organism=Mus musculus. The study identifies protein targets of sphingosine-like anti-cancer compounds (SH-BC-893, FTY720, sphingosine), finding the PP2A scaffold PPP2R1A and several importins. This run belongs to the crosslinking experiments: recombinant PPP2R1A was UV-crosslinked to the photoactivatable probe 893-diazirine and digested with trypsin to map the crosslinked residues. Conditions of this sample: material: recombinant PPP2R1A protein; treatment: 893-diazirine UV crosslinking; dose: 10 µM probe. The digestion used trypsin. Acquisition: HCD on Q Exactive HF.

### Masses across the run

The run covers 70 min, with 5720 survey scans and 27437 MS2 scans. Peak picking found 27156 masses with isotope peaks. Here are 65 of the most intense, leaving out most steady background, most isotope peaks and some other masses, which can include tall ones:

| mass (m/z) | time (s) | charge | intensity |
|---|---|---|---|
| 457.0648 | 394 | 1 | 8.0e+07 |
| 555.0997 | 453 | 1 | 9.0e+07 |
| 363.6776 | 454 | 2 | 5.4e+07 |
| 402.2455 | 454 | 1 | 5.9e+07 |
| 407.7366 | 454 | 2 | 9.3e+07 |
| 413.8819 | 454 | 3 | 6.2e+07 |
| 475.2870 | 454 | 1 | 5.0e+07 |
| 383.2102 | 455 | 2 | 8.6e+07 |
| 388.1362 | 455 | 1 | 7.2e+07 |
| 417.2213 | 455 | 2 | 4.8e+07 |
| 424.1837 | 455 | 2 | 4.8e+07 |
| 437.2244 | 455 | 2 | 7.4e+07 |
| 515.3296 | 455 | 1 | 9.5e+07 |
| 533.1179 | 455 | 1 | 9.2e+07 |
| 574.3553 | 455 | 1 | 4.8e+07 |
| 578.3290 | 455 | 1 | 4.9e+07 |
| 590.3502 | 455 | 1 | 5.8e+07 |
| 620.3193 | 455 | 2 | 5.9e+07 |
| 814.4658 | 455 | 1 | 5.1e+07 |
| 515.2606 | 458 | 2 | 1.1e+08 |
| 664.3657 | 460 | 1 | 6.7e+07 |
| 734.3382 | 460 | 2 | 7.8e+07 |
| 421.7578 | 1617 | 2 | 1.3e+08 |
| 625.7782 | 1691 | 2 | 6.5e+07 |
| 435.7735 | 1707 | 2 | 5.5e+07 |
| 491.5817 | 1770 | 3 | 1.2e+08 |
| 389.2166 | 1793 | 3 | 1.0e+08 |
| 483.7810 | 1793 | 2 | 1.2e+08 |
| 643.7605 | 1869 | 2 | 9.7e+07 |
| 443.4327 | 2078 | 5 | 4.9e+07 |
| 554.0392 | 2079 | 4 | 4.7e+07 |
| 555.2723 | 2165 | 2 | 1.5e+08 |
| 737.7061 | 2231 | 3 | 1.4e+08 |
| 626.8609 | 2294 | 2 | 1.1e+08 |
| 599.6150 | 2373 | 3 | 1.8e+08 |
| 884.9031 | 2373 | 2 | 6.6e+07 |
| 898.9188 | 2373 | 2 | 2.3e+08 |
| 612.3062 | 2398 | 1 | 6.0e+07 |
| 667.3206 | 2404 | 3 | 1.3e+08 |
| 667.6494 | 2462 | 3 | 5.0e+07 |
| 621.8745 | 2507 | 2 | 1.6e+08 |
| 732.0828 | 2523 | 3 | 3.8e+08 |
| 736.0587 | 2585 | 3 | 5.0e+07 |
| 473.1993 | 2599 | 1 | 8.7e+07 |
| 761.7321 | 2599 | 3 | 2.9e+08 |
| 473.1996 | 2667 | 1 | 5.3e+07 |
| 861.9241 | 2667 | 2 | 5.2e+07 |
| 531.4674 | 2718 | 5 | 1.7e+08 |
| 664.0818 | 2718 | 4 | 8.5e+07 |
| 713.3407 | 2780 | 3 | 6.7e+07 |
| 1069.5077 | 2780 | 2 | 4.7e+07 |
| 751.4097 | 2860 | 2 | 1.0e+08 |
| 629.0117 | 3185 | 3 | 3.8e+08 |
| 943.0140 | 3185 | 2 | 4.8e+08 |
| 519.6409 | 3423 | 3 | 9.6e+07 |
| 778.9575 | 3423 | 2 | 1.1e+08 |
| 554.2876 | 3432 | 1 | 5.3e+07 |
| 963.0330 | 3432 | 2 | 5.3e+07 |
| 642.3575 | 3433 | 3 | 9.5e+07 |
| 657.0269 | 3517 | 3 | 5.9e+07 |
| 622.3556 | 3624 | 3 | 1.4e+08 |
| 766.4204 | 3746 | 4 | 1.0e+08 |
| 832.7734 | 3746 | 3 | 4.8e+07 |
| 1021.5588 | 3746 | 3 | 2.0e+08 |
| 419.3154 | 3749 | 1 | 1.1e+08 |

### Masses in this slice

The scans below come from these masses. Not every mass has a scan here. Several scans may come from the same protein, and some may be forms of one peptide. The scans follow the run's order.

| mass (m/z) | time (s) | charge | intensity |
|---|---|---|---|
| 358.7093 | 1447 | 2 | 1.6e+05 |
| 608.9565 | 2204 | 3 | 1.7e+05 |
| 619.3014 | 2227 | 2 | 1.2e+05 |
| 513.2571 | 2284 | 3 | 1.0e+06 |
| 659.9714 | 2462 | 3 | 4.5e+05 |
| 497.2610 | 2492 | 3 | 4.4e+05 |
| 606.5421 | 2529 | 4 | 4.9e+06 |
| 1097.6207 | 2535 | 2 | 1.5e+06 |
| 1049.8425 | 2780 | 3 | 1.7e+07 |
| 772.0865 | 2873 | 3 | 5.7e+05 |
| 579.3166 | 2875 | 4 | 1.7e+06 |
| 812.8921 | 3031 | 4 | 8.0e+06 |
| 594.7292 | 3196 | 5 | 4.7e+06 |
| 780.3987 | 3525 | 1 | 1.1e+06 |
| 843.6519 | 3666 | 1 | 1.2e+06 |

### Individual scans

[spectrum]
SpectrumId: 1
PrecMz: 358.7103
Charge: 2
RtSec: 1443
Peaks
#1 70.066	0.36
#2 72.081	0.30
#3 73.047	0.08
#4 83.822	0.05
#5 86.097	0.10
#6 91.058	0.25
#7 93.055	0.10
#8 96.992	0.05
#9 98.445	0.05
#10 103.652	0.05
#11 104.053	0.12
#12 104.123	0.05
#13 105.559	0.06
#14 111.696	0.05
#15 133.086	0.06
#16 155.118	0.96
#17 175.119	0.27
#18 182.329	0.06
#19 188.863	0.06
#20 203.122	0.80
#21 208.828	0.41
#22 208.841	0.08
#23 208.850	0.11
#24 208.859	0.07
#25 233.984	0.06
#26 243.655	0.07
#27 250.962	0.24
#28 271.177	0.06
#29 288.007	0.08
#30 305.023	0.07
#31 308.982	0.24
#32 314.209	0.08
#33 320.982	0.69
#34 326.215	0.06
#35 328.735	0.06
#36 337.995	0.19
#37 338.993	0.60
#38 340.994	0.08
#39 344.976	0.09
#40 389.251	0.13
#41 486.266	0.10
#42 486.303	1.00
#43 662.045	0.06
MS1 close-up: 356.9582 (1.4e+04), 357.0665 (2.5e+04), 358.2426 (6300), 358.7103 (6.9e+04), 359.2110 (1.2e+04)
Candidate: unknown

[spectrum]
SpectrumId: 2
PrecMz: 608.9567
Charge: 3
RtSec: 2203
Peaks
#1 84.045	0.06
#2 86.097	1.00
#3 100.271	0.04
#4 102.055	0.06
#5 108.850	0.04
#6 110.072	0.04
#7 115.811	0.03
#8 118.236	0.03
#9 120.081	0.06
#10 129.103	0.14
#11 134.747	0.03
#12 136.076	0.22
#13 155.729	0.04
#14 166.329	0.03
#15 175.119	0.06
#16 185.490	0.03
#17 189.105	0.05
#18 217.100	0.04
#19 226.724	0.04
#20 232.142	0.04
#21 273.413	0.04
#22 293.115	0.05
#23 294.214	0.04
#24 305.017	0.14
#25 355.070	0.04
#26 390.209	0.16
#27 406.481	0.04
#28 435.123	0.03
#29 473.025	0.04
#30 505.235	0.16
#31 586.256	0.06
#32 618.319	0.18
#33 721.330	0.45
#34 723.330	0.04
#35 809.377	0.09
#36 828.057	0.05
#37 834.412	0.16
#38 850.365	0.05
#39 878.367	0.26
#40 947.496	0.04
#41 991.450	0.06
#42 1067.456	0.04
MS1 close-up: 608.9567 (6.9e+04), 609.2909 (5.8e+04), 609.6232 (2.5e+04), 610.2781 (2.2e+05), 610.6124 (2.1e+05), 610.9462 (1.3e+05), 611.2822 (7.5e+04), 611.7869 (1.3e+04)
Candidate: ADRDQYELLCLDNTR
Estimated confidence: 0.99
Runners-up: -
Peak labels: 84.05 -> imm(E-H2O) | 86.10 -> imm(L/I) | 102.06 -> imm(E) | 136.08 -> imm(Y) | 175.12 -> y1+ | 189.11 -> internal LC-CO | 217.10 -> internal LC | 293.12 -> internal YE | 390.21 -> y3+ | 505.24 -> y4+ | 586.26 -> b5+ | 618.32 -> y5+ | 721.33 -> y6+ | 834.41 -> y7+ | 850.37 -> a7+ | 878.37 -> b7+ | 947.50 -> y8+ | 991.45 -> b8+

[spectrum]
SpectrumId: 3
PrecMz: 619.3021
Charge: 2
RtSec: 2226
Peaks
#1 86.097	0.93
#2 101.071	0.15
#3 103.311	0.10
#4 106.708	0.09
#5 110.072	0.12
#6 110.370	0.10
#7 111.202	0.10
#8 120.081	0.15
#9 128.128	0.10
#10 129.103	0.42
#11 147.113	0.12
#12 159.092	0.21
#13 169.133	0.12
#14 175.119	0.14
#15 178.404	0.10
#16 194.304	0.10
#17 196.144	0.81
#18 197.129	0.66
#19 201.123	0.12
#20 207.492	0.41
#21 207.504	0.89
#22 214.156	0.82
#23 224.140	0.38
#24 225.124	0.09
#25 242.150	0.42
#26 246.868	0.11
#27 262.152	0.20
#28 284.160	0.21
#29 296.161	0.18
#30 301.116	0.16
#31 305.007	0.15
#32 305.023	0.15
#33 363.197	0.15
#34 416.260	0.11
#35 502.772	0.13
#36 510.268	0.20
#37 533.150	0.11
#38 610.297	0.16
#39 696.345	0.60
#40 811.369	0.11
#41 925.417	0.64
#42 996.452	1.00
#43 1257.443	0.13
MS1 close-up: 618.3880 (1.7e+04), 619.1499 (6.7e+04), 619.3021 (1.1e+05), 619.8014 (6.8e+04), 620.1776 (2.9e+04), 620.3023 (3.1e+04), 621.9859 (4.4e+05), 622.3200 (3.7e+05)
Candidate: not identified

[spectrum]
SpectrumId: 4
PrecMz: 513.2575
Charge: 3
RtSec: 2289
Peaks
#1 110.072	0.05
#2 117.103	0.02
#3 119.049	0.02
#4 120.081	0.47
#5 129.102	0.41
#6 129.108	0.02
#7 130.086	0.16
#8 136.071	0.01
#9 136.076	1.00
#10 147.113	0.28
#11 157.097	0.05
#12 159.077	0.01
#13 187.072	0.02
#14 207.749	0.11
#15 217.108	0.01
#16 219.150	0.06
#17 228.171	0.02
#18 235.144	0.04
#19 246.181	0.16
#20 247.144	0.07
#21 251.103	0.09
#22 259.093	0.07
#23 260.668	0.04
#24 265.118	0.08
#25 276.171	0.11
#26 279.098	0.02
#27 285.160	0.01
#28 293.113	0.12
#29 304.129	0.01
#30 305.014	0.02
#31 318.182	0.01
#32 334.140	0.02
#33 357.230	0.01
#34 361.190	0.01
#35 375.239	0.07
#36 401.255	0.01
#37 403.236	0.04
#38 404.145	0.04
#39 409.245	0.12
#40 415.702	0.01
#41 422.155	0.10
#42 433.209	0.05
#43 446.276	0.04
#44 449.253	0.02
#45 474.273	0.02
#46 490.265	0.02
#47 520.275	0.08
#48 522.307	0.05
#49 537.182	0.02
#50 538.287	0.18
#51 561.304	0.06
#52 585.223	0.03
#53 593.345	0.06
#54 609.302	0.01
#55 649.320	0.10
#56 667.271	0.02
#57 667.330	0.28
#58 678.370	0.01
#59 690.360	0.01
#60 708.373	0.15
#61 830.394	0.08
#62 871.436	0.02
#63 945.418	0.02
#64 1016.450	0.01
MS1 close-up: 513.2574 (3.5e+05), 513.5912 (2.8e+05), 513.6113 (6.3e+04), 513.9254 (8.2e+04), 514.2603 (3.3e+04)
Candidate: FKVFADYEEYVK
Estimated confidence: 0.99
Runners-up: -
Protein: Glycogen phosphorylase, muscle form (PYGM, P00489, Oryctolagus cuniculus), a common contaminant
Peak labels: 120.08 -> imm(F) | 129.10 -> y1-H2O+ | 130.09 -> y1-NH3+ | 136.08 -> imm(Y) | 147.11 -> y1+ | 159.08 -> internal AD-CO | 187.07 -> internal AD | 219.15 -> internal VF-CO | 228.17 -> y2-H2O+ | 246.18 -> y2+ | 247.14 -> internal VF | 251.10 -> internal DY-CO | 259.09 -> internal EE | 265.12 -> internal YE-CO | 276.17 -> b2+ | 279.10 -> internal DY | 293.11 -> internal YE | 318.18 -> internal VFA | 334.14 -> internal FAD | 357.23 -> b3-H2O+ | 375.24 -> b3+ | 404.15 -> internal YEE-H2O | 409.25 -> y3+ | 415.70 -> y6++ | 422.16 -> internal YEE | 433.21 -> internal VFAD | 446.28 -> internal KVFA | 520.28 -> y4-H2O+ | 522.31 -> b4+ | 537.18 -> internal DYEE | 538.29 -> y4+ | 585.22 -> internal YEEY | 593.35 -> b5+ | 649.32 -> y5-H2O+ | 667.33 -> y5+ | 690.36 -> b6-H2O+ | 708.37 -> b6+ | 830.39 -> y6+ | 871.44 -> b7+ | 945.42 -> y7+ | 1016.45 -> y8+

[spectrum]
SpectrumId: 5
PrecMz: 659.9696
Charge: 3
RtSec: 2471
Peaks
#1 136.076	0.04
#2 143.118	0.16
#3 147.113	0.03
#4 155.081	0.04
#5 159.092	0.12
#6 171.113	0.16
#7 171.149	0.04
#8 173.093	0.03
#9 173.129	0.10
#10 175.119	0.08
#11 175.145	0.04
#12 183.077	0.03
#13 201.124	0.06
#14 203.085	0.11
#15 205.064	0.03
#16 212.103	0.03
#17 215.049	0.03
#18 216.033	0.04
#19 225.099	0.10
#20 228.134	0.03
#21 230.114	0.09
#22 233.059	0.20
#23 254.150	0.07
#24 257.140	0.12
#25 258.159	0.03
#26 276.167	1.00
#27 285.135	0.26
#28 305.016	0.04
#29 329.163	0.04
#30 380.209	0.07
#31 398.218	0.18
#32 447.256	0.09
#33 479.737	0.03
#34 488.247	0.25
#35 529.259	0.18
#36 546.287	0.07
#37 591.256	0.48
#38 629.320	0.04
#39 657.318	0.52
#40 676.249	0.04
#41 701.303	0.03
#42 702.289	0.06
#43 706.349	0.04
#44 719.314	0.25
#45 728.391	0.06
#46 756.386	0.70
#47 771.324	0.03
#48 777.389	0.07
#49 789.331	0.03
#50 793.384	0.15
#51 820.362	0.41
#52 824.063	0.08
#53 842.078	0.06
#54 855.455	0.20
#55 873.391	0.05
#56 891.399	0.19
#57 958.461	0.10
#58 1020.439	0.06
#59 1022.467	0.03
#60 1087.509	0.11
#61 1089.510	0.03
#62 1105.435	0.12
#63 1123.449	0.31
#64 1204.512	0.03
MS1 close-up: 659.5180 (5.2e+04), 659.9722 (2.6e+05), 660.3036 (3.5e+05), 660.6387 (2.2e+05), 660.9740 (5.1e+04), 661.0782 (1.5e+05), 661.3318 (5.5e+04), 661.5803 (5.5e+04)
Candidate: HFIMQVVCEATQCPDTR
Estimated confidence: 0.99
Runners-up: -
Protein: Importin subunit beta-1 (Kpnb1, P70168)
Peak labels: 155.08 -> internal AT-H2O | 173.09 -> internal AT | 175.12 -> y1+ | 203.09 -> internal VC | 205.06 -> internal CE-CO | 212.10 -> internal TQ-H2O | 215.05 -> internal CE-H2O | 228.13 -> internal QV | 230.11 -> internal TQ | 233.06 -> internal CE | 257.14 -> a2+ | 258.16 -> y2-H2O+ | 276.17 -> y2+ | 285.14 -> b2+ | 329.16 -> b5++ | 380.21 -> b3-H2O+ | 398.22 -> b3+ | 479.74 -> b8++ | 488.25 -> y4+ | 529.26 -> b4+ | 591.26 -> y5+ | 629.32 -> a5+ | 657.32 -> b5+ | 701.30 -> y6-H2O+ | 702.29 -> y6-NH3+ | 719.31 -> y6+ | 728.39 -> a6+ | 756.39 -> b6+ | 820.36 -> y7+ | 855.46 -> b7+ | 873.39 -> y8-H2O+ | 891.40 -> y8+ | 958.46 -> b8+ | 1020.44 -> y9+ | 1087.51 -> b9+ | 1105.44 -> y10-H2O+ | 1123.45 -> y10+ | 1204.51 -> y11-H2O+

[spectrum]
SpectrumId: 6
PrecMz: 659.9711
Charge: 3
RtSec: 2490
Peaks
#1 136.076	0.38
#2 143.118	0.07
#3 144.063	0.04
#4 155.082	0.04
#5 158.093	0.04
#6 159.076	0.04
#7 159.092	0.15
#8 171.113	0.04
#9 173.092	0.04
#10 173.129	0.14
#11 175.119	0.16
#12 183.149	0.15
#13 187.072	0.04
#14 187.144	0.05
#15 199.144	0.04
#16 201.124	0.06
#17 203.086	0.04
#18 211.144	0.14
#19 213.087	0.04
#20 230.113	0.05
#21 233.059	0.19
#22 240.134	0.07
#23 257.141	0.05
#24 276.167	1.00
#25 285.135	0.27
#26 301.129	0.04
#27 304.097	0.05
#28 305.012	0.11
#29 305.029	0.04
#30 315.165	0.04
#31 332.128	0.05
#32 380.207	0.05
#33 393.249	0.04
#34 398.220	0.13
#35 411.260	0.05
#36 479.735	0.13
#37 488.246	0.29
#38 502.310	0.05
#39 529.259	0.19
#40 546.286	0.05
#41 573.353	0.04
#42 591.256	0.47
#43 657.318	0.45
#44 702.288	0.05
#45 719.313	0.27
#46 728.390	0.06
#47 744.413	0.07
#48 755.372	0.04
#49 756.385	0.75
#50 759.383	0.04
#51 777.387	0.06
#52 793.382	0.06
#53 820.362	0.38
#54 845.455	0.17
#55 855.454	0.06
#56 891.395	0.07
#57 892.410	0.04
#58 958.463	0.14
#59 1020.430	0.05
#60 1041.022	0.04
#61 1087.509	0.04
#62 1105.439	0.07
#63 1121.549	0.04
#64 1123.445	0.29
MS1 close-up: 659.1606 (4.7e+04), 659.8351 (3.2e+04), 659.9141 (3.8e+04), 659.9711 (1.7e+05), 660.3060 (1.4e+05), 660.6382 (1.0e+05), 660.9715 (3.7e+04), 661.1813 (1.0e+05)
The same precursor as scan 5 and at about the same time. The peaks in common include scan 5's y1+, y2+, y4+, y5+, y6+, y7+, y8+ and y10+.
Candidate: HFIMQVVCEATQCPDTR
Estimated confidence: 0.99
Runners-up: -
Protein: Importin subunit beta-1 (Kpnb1, P70168)
Peak labels: 155.08 -> internal AT-H2O | 158.09 -> y1-NH3+ | 173.09 -> internal AT | 175.12 -> y1+ | 199.14 -> internal VV | 203.09 -> internal VC | 213.09 -> internal PD | 230.11 -> internal TQ | 233.06 -> internal CE | 257.14 -> a2+ | 276.17 -> y2+ | 285.14 -> b2+ | 304.10 -> internal CEA | 332.13 -> internal VCE | 380.21 -> b3-H2O+ | 398.22 -> b3+ | 479.74 -> b8++ | 488.25 -> y4+ | 529.26 -> b4+ | 591.26 -> y5+ | 657.32 -> b5+ | 702.29 -> y6-NH3+ | 719.31 -> y6+ | 728.39 -> a6+ | 756.39 -> b6+ | 820.36 -> y7+ | 855.45 -> b7+ | 891.40 -> y8+ | 958.46 -> b8+ | 1087.51 -> b9+ | 1105.44 -> y10-H2O+ | 1123.45 -> y10+

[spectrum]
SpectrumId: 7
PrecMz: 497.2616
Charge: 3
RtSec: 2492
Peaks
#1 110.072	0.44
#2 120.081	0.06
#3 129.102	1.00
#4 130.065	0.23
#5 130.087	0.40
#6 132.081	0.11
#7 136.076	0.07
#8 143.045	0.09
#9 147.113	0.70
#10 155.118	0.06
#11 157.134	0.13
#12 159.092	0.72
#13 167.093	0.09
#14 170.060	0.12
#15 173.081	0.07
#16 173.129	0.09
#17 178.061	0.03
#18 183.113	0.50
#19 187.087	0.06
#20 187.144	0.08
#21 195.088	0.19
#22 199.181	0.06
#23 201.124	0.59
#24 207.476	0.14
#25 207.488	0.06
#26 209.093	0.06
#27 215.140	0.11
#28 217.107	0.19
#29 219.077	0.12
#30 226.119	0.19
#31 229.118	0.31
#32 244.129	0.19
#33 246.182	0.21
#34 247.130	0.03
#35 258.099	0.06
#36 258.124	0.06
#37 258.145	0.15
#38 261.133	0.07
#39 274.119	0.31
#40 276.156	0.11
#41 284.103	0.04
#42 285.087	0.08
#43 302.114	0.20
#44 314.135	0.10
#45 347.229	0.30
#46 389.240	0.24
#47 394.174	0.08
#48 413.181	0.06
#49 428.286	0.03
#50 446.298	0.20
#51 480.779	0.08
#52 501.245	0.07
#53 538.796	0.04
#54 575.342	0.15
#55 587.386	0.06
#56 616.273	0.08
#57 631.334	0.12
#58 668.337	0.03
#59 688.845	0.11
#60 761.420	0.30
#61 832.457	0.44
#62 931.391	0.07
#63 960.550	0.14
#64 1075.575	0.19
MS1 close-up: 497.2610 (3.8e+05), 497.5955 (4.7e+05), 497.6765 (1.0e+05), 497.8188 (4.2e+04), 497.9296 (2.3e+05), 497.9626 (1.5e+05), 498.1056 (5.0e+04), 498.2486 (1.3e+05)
Candidate: LDWDKAWEVTVK
Estimated confidence: 0.99
Runners-up: -
Protein: Glycogen phosphorylase, muscle form (PYGM, P00489, Oryctolagus cuniculus), a common contaminant
Peak labels: 129.10 -> y1-H2O+ | 130.09 -> y1-NH3+ | 147.11 -> y1+ | 159.09 -> imm(W) | 201.12 -> a2+ | 215.14 -> y4-NH3++ | 229.12 -> b2+ | 244.13 -> internal DK | 246.18 -> y2+ | 258.12 -> internal AW | 274.12 -> internal DW-CO | 302.11 -> internal DW | 347.23 -> y3+ | 428.29 -> y4-H2O+ | 446.30 -> y4+ | 480.78 -> y8++ | 501.25 -> internal WDKA | 575.34 -> y5+ | 631.33 -> y10++ | 688.85 -> y11++ | 761.42 -> y6+ | 832.46 -> y7+ | 960.55 -> y8+ | 1075.58 -> y9+

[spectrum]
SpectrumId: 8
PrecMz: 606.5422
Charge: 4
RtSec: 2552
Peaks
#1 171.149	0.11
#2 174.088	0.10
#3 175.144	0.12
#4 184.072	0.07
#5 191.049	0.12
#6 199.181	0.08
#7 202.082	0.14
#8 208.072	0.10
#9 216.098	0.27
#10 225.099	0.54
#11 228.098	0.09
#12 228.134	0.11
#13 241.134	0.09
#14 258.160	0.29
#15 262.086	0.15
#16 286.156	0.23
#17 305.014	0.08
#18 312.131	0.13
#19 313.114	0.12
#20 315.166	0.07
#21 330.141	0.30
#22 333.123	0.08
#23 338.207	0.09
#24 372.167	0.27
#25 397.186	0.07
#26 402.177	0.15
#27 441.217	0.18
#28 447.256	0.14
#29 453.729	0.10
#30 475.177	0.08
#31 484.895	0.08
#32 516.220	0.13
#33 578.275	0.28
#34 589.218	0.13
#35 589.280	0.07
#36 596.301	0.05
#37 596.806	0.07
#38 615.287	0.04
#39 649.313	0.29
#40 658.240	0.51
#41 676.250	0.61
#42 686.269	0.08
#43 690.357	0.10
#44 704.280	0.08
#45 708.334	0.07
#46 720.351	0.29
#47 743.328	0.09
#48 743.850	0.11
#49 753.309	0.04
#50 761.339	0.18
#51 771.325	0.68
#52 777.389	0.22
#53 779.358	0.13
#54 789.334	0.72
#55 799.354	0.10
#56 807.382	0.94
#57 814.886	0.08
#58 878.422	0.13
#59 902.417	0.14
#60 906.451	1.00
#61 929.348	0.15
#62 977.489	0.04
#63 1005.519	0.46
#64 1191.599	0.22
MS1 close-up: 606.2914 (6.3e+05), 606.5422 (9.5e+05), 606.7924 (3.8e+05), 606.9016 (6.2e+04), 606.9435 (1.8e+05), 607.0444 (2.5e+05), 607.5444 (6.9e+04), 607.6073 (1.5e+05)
Candidate: no confident match

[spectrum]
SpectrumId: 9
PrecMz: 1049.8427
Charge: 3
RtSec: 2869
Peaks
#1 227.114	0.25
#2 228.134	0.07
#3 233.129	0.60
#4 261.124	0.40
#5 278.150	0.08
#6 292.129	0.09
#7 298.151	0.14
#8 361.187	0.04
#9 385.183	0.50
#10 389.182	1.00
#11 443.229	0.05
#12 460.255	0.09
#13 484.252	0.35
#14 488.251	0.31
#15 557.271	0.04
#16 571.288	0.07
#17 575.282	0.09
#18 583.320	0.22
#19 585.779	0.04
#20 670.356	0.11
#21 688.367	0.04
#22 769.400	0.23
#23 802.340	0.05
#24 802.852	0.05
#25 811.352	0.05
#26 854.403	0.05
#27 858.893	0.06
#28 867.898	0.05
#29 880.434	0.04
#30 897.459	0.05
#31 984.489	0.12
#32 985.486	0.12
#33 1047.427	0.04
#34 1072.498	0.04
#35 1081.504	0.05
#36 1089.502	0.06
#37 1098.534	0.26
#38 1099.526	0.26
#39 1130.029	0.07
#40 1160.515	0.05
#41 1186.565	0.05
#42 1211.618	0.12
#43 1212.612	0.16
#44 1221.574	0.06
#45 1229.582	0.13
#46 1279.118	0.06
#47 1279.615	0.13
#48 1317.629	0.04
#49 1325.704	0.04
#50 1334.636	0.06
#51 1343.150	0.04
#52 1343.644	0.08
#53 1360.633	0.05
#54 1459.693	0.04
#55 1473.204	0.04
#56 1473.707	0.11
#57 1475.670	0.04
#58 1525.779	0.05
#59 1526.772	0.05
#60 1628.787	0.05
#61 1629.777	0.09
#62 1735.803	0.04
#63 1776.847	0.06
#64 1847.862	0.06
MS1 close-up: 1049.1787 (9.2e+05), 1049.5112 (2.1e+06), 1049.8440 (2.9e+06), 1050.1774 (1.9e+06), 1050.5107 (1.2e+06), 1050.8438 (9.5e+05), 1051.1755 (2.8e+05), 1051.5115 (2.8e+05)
Candidate: none found

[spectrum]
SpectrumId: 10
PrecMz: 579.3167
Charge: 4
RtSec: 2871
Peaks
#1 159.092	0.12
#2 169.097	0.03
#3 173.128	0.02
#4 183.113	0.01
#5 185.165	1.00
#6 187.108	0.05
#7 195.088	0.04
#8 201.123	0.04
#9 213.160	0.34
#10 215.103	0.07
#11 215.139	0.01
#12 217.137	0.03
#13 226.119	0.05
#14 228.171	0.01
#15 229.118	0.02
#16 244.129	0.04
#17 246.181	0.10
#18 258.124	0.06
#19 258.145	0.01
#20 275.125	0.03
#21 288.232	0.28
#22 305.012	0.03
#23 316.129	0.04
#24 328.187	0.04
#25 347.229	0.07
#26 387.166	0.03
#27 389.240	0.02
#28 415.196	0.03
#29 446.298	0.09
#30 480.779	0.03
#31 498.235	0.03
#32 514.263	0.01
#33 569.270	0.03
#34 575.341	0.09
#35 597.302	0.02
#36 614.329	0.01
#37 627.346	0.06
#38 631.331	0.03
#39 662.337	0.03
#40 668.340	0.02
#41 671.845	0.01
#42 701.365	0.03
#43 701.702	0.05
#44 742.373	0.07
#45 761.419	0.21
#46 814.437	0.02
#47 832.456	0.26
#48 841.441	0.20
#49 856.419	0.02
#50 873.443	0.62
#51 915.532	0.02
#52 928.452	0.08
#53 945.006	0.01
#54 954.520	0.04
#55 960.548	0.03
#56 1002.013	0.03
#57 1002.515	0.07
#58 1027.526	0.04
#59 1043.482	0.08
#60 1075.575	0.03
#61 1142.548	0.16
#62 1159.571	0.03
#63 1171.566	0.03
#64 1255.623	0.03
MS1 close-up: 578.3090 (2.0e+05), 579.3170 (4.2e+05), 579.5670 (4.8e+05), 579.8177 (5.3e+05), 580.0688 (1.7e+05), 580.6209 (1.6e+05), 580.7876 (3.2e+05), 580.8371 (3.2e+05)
Relative to scan 7, this peptide measures about 824.47 Da heavier. The peaks in common include scan 7's y4+, y5+, y6+, y7+, y8+, y8++, y9+ and y10++.
Candidate: VLVDLERLDWDKAWEVTVK
Estimated confidence: 0.99
Runners-up: -
Protein: Glycogen phosphorylase, muscle form (PYGM, P00489, Oryctolagus cuniculus), a common contaminant
Peak labels: 159.09 -> imm(W) | 173.13 -> internal VT-CO | 183.11 -> internal VT-H2O | 185.17 -> a2+ | 187.11 -> internal VD-CO | 201.12 -> internal VT | 213.16 -> b2+ | 215.10 -> internal VD | 215.14 -> y4-NH3++ | 228.17 -> y2-H2O+ | 229.12 -> internal DL | 244.13 -> internal DK | 246.18 -> y2+ | 258.12 -> internal AW | 316.13 -> internal WE | 328.19 -> internal LVD | 347.23 -> y3+ | 387.17 -> internal AWE | 415.20 -> internal LDW | 446.30 -> y4+ | 480.78 -> y8++ | 514.26 -> internal DLER | 575.34 -> y5+ | 631.33 -> y10++ | 668.34 -> y16+++ | 701.37 -> y17+++ | 701.70 -> y17+++ M+1 | 761.42 -> y6+ | 814.44 -> y7-H2O+ | 832.46 -> y7+ | 960.55 -> y8+ | 1002.01 -> y16++ | 1002.52 -> y16++ M+1 | 1075.58 -> y9+

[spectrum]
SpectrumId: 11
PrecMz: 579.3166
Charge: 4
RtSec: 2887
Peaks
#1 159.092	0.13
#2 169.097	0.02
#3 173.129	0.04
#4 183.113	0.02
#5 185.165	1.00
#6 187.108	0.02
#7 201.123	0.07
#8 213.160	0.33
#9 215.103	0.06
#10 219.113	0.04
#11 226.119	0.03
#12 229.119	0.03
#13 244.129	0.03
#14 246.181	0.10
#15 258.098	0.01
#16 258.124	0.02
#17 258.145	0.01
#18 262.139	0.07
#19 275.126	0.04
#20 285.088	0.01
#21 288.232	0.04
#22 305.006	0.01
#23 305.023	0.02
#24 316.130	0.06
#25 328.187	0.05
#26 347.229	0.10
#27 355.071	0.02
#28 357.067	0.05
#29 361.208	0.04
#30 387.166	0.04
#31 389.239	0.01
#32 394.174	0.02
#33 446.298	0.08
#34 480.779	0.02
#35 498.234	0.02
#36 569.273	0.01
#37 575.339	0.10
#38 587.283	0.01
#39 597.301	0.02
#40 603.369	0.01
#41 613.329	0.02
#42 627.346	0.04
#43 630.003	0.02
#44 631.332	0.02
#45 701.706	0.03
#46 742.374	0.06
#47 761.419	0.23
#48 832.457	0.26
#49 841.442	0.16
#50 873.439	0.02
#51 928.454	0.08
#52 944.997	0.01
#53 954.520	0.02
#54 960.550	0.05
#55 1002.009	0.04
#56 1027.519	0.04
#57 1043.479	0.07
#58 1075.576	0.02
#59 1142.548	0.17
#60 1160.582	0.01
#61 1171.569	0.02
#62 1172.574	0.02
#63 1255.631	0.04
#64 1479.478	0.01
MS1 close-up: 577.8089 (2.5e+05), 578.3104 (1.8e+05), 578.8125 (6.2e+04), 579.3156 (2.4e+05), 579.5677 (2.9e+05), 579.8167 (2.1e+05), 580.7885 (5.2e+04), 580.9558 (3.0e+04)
Same precursor as scan 10 and at about the same time. Shared peaks include scan 10's y5+, y6+, y7+, y8+, y8++, y9+, y10++ and y16++.
Candidate: VLVDLERLDWDKAWEVTVK
Estimated confidence: 0.99
Runners-up: -
Protein: Glycogen phosphorylase, muscle form (PYGM, P00489, Oryctolagus cuniculus), a common contaminant
Peak labels: 159.09 -> imm(W) | 173.13 -> internal VT-CO | 183.11 -> internal VT-H2O | 185.17 -> a2+ | 187.11 -> internal VD-CO | 201.12 -> internal VT | 213.16 -> b2+ | 215.10 -> internal VD | 229.12 -> internal DL | 244.13 -> internal DK | 246.18 -> y2+ | 258.12 -> internal AW | 316.13 -> internal WE | 328.19 -> internal LVD | 347.23 -> y3+ | 387.17 -> internal AWE | 446.30 -> y4+ | 480.78 -> y8++ | 575.34 -> y5+ | 630.00 -> y15+++ | 631.33 -> y10++ | 761.42 -> y6+ | 832.46 -> y7+ | 960.55 -> y8+ | 1002.01 -> y16++ | 1075.58 -> y9+

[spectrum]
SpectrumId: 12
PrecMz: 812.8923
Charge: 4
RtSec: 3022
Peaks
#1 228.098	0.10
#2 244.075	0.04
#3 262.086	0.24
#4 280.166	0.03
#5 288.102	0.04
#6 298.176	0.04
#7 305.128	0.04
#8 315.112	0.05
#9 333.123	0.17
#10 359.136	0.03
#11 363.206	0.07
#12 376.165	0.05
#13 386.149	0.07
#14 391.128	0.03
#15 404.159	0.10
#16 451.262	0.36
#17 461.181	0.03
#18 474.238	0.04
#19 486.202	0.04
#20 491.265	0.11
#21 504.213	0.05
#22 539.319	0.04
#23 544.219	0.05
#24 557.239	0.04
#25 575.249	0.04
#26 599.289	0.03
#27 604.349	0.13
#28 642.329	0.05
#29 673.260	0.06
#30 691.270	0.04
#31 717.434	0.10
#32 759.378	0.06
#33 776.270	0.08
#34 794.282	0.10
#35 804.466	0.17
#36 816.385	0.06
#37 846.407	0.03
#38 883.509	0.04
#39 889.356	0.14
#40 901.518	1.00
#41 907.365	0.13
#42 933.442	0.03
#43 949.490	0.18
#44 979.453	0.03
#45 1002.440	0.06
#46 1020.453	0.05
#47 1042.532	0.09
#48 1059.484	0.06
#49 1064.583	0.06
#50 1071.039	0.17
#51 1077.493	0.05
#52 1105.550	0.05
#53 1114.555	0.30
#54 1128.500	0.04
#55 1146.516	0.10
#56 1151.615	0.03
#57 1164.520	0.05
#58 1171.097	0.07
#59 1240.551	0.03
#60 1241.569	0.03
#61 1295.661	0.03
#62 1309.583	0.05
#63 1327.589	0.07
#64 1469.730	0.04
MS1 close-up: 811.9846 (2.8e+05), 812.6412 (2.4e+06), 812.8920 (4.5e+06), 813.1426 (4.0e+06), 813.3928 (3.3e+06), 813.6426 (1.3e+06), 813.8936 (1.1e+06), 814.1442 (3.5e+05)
Candidate: unassigned

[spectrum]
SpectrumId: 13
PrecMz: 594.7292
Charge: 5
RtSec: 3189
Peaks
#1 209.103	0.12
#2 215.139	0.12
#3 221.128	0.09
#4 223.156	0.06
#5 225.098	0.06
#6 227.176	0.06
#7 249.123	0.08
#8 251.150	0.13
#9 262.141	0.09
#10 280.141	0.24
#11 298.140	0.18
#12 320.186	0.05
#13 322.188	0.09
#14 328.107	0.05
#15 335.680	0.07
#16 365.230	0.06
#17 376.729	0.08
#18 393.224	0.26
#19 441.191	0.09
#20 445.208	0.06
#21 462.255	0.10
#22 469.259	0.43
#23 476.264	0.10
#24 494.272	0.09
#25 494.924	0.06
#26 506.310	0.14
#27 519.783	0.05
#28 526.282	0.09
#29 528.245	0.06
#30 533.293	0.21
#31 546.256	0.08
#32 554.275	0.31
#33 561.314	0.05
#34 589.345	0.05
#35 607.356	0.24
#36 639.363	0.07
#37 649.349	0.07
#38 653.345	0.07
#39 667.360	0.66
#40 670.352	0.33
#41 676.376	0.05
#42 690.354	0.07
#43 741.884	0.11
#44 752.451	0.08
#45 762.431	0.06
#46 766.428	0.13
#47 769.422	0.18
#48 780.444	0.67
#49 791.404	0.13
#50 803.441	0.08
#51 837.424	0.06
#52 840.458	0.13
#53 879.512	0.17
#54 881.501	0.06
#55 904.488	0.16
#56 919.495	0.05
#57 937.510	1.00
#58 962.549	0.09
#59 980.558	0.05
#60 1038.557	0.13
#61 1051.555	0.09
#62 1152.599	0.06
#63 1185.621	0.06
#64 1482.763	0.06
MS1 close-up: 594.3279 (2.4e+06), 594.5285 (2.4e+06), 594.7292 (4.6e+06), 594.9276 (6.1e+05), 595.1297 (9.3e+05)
Candidate: LLSHSLLVTLASHLPSDFTPAVHASLDK
Estimated confidence: 0.90
Runners-up: -
Protein: Hemoglobin subunit alpha (HBA, P01966, Bos taurus) (or a close relative), a common contaminant
Peak labels: 227.18 -> b2+ | 262.14 -> y2+ | 335.68 -> y6++ | 462.26 -> y4+ | 469.26 -> y9++ | 476.26 -> internal PAVHA | 519.78 -> y10++ | 533.29 -> y5+ | 670.35 -> y6+ | 769.42 -> y7+ | 840.46 -> y8+ | 919.50 -> y9-H2O+ | 937.51 -> y9+ | 1038.56 -> y10+ | 1185.62 -> y11+

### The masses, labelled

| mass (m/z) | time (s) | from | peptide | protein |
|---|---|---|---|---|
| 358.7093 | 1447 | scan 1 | not assigned | - |
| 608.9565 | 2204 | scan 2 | ADRDQYELLCLDNTR | - |
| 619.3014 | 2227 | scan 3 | not assigned | - |
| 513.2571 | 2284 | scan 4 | FKVFADYEEYVK | PYGM of Oryctolagus cuniculus, a contaminant |
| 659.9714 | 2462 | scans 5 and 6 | HFIMQVVCEATQCPDTR | Kpnb1 |
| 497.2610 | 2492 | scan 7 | LDWDKAWEVTVK | PYGM of Oryctolagus cuniculus, a contaminant |
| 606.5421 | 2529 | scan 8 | not assigned | - |
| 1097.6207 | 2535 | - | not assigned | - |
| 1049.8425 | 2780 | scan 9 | not assigned | - |
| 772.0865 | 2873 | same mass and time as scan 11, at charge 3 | VLVDLERLDWDKAWEVTVK | PYGM of Oryctolagus cuniculus, a contaminant |
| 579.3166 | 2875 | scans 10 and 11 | VLVDLERLDWDKAWEVTVK | PYGM of Oryctolagus cuniculus, a contaminant |
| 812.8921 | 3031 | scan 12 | not assigned | - |
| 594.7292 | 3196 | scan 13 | LLSHSLLVTLASHLPSDFTPAVHASLDK | HBA of Bos taurus (or a close relative), a contaminant |
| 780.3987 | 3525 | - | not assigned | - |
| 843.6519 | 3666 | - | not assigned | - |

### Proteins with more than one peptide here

- Scans 4, 7, 10 and 11: 3 peptides of Glycogen phosphorylase, muscle form (PYGM, P00489, Oryctolagus cuniculus), a common contaminant. These scans cover residues 353-371 and 772-783 of its 843 residues.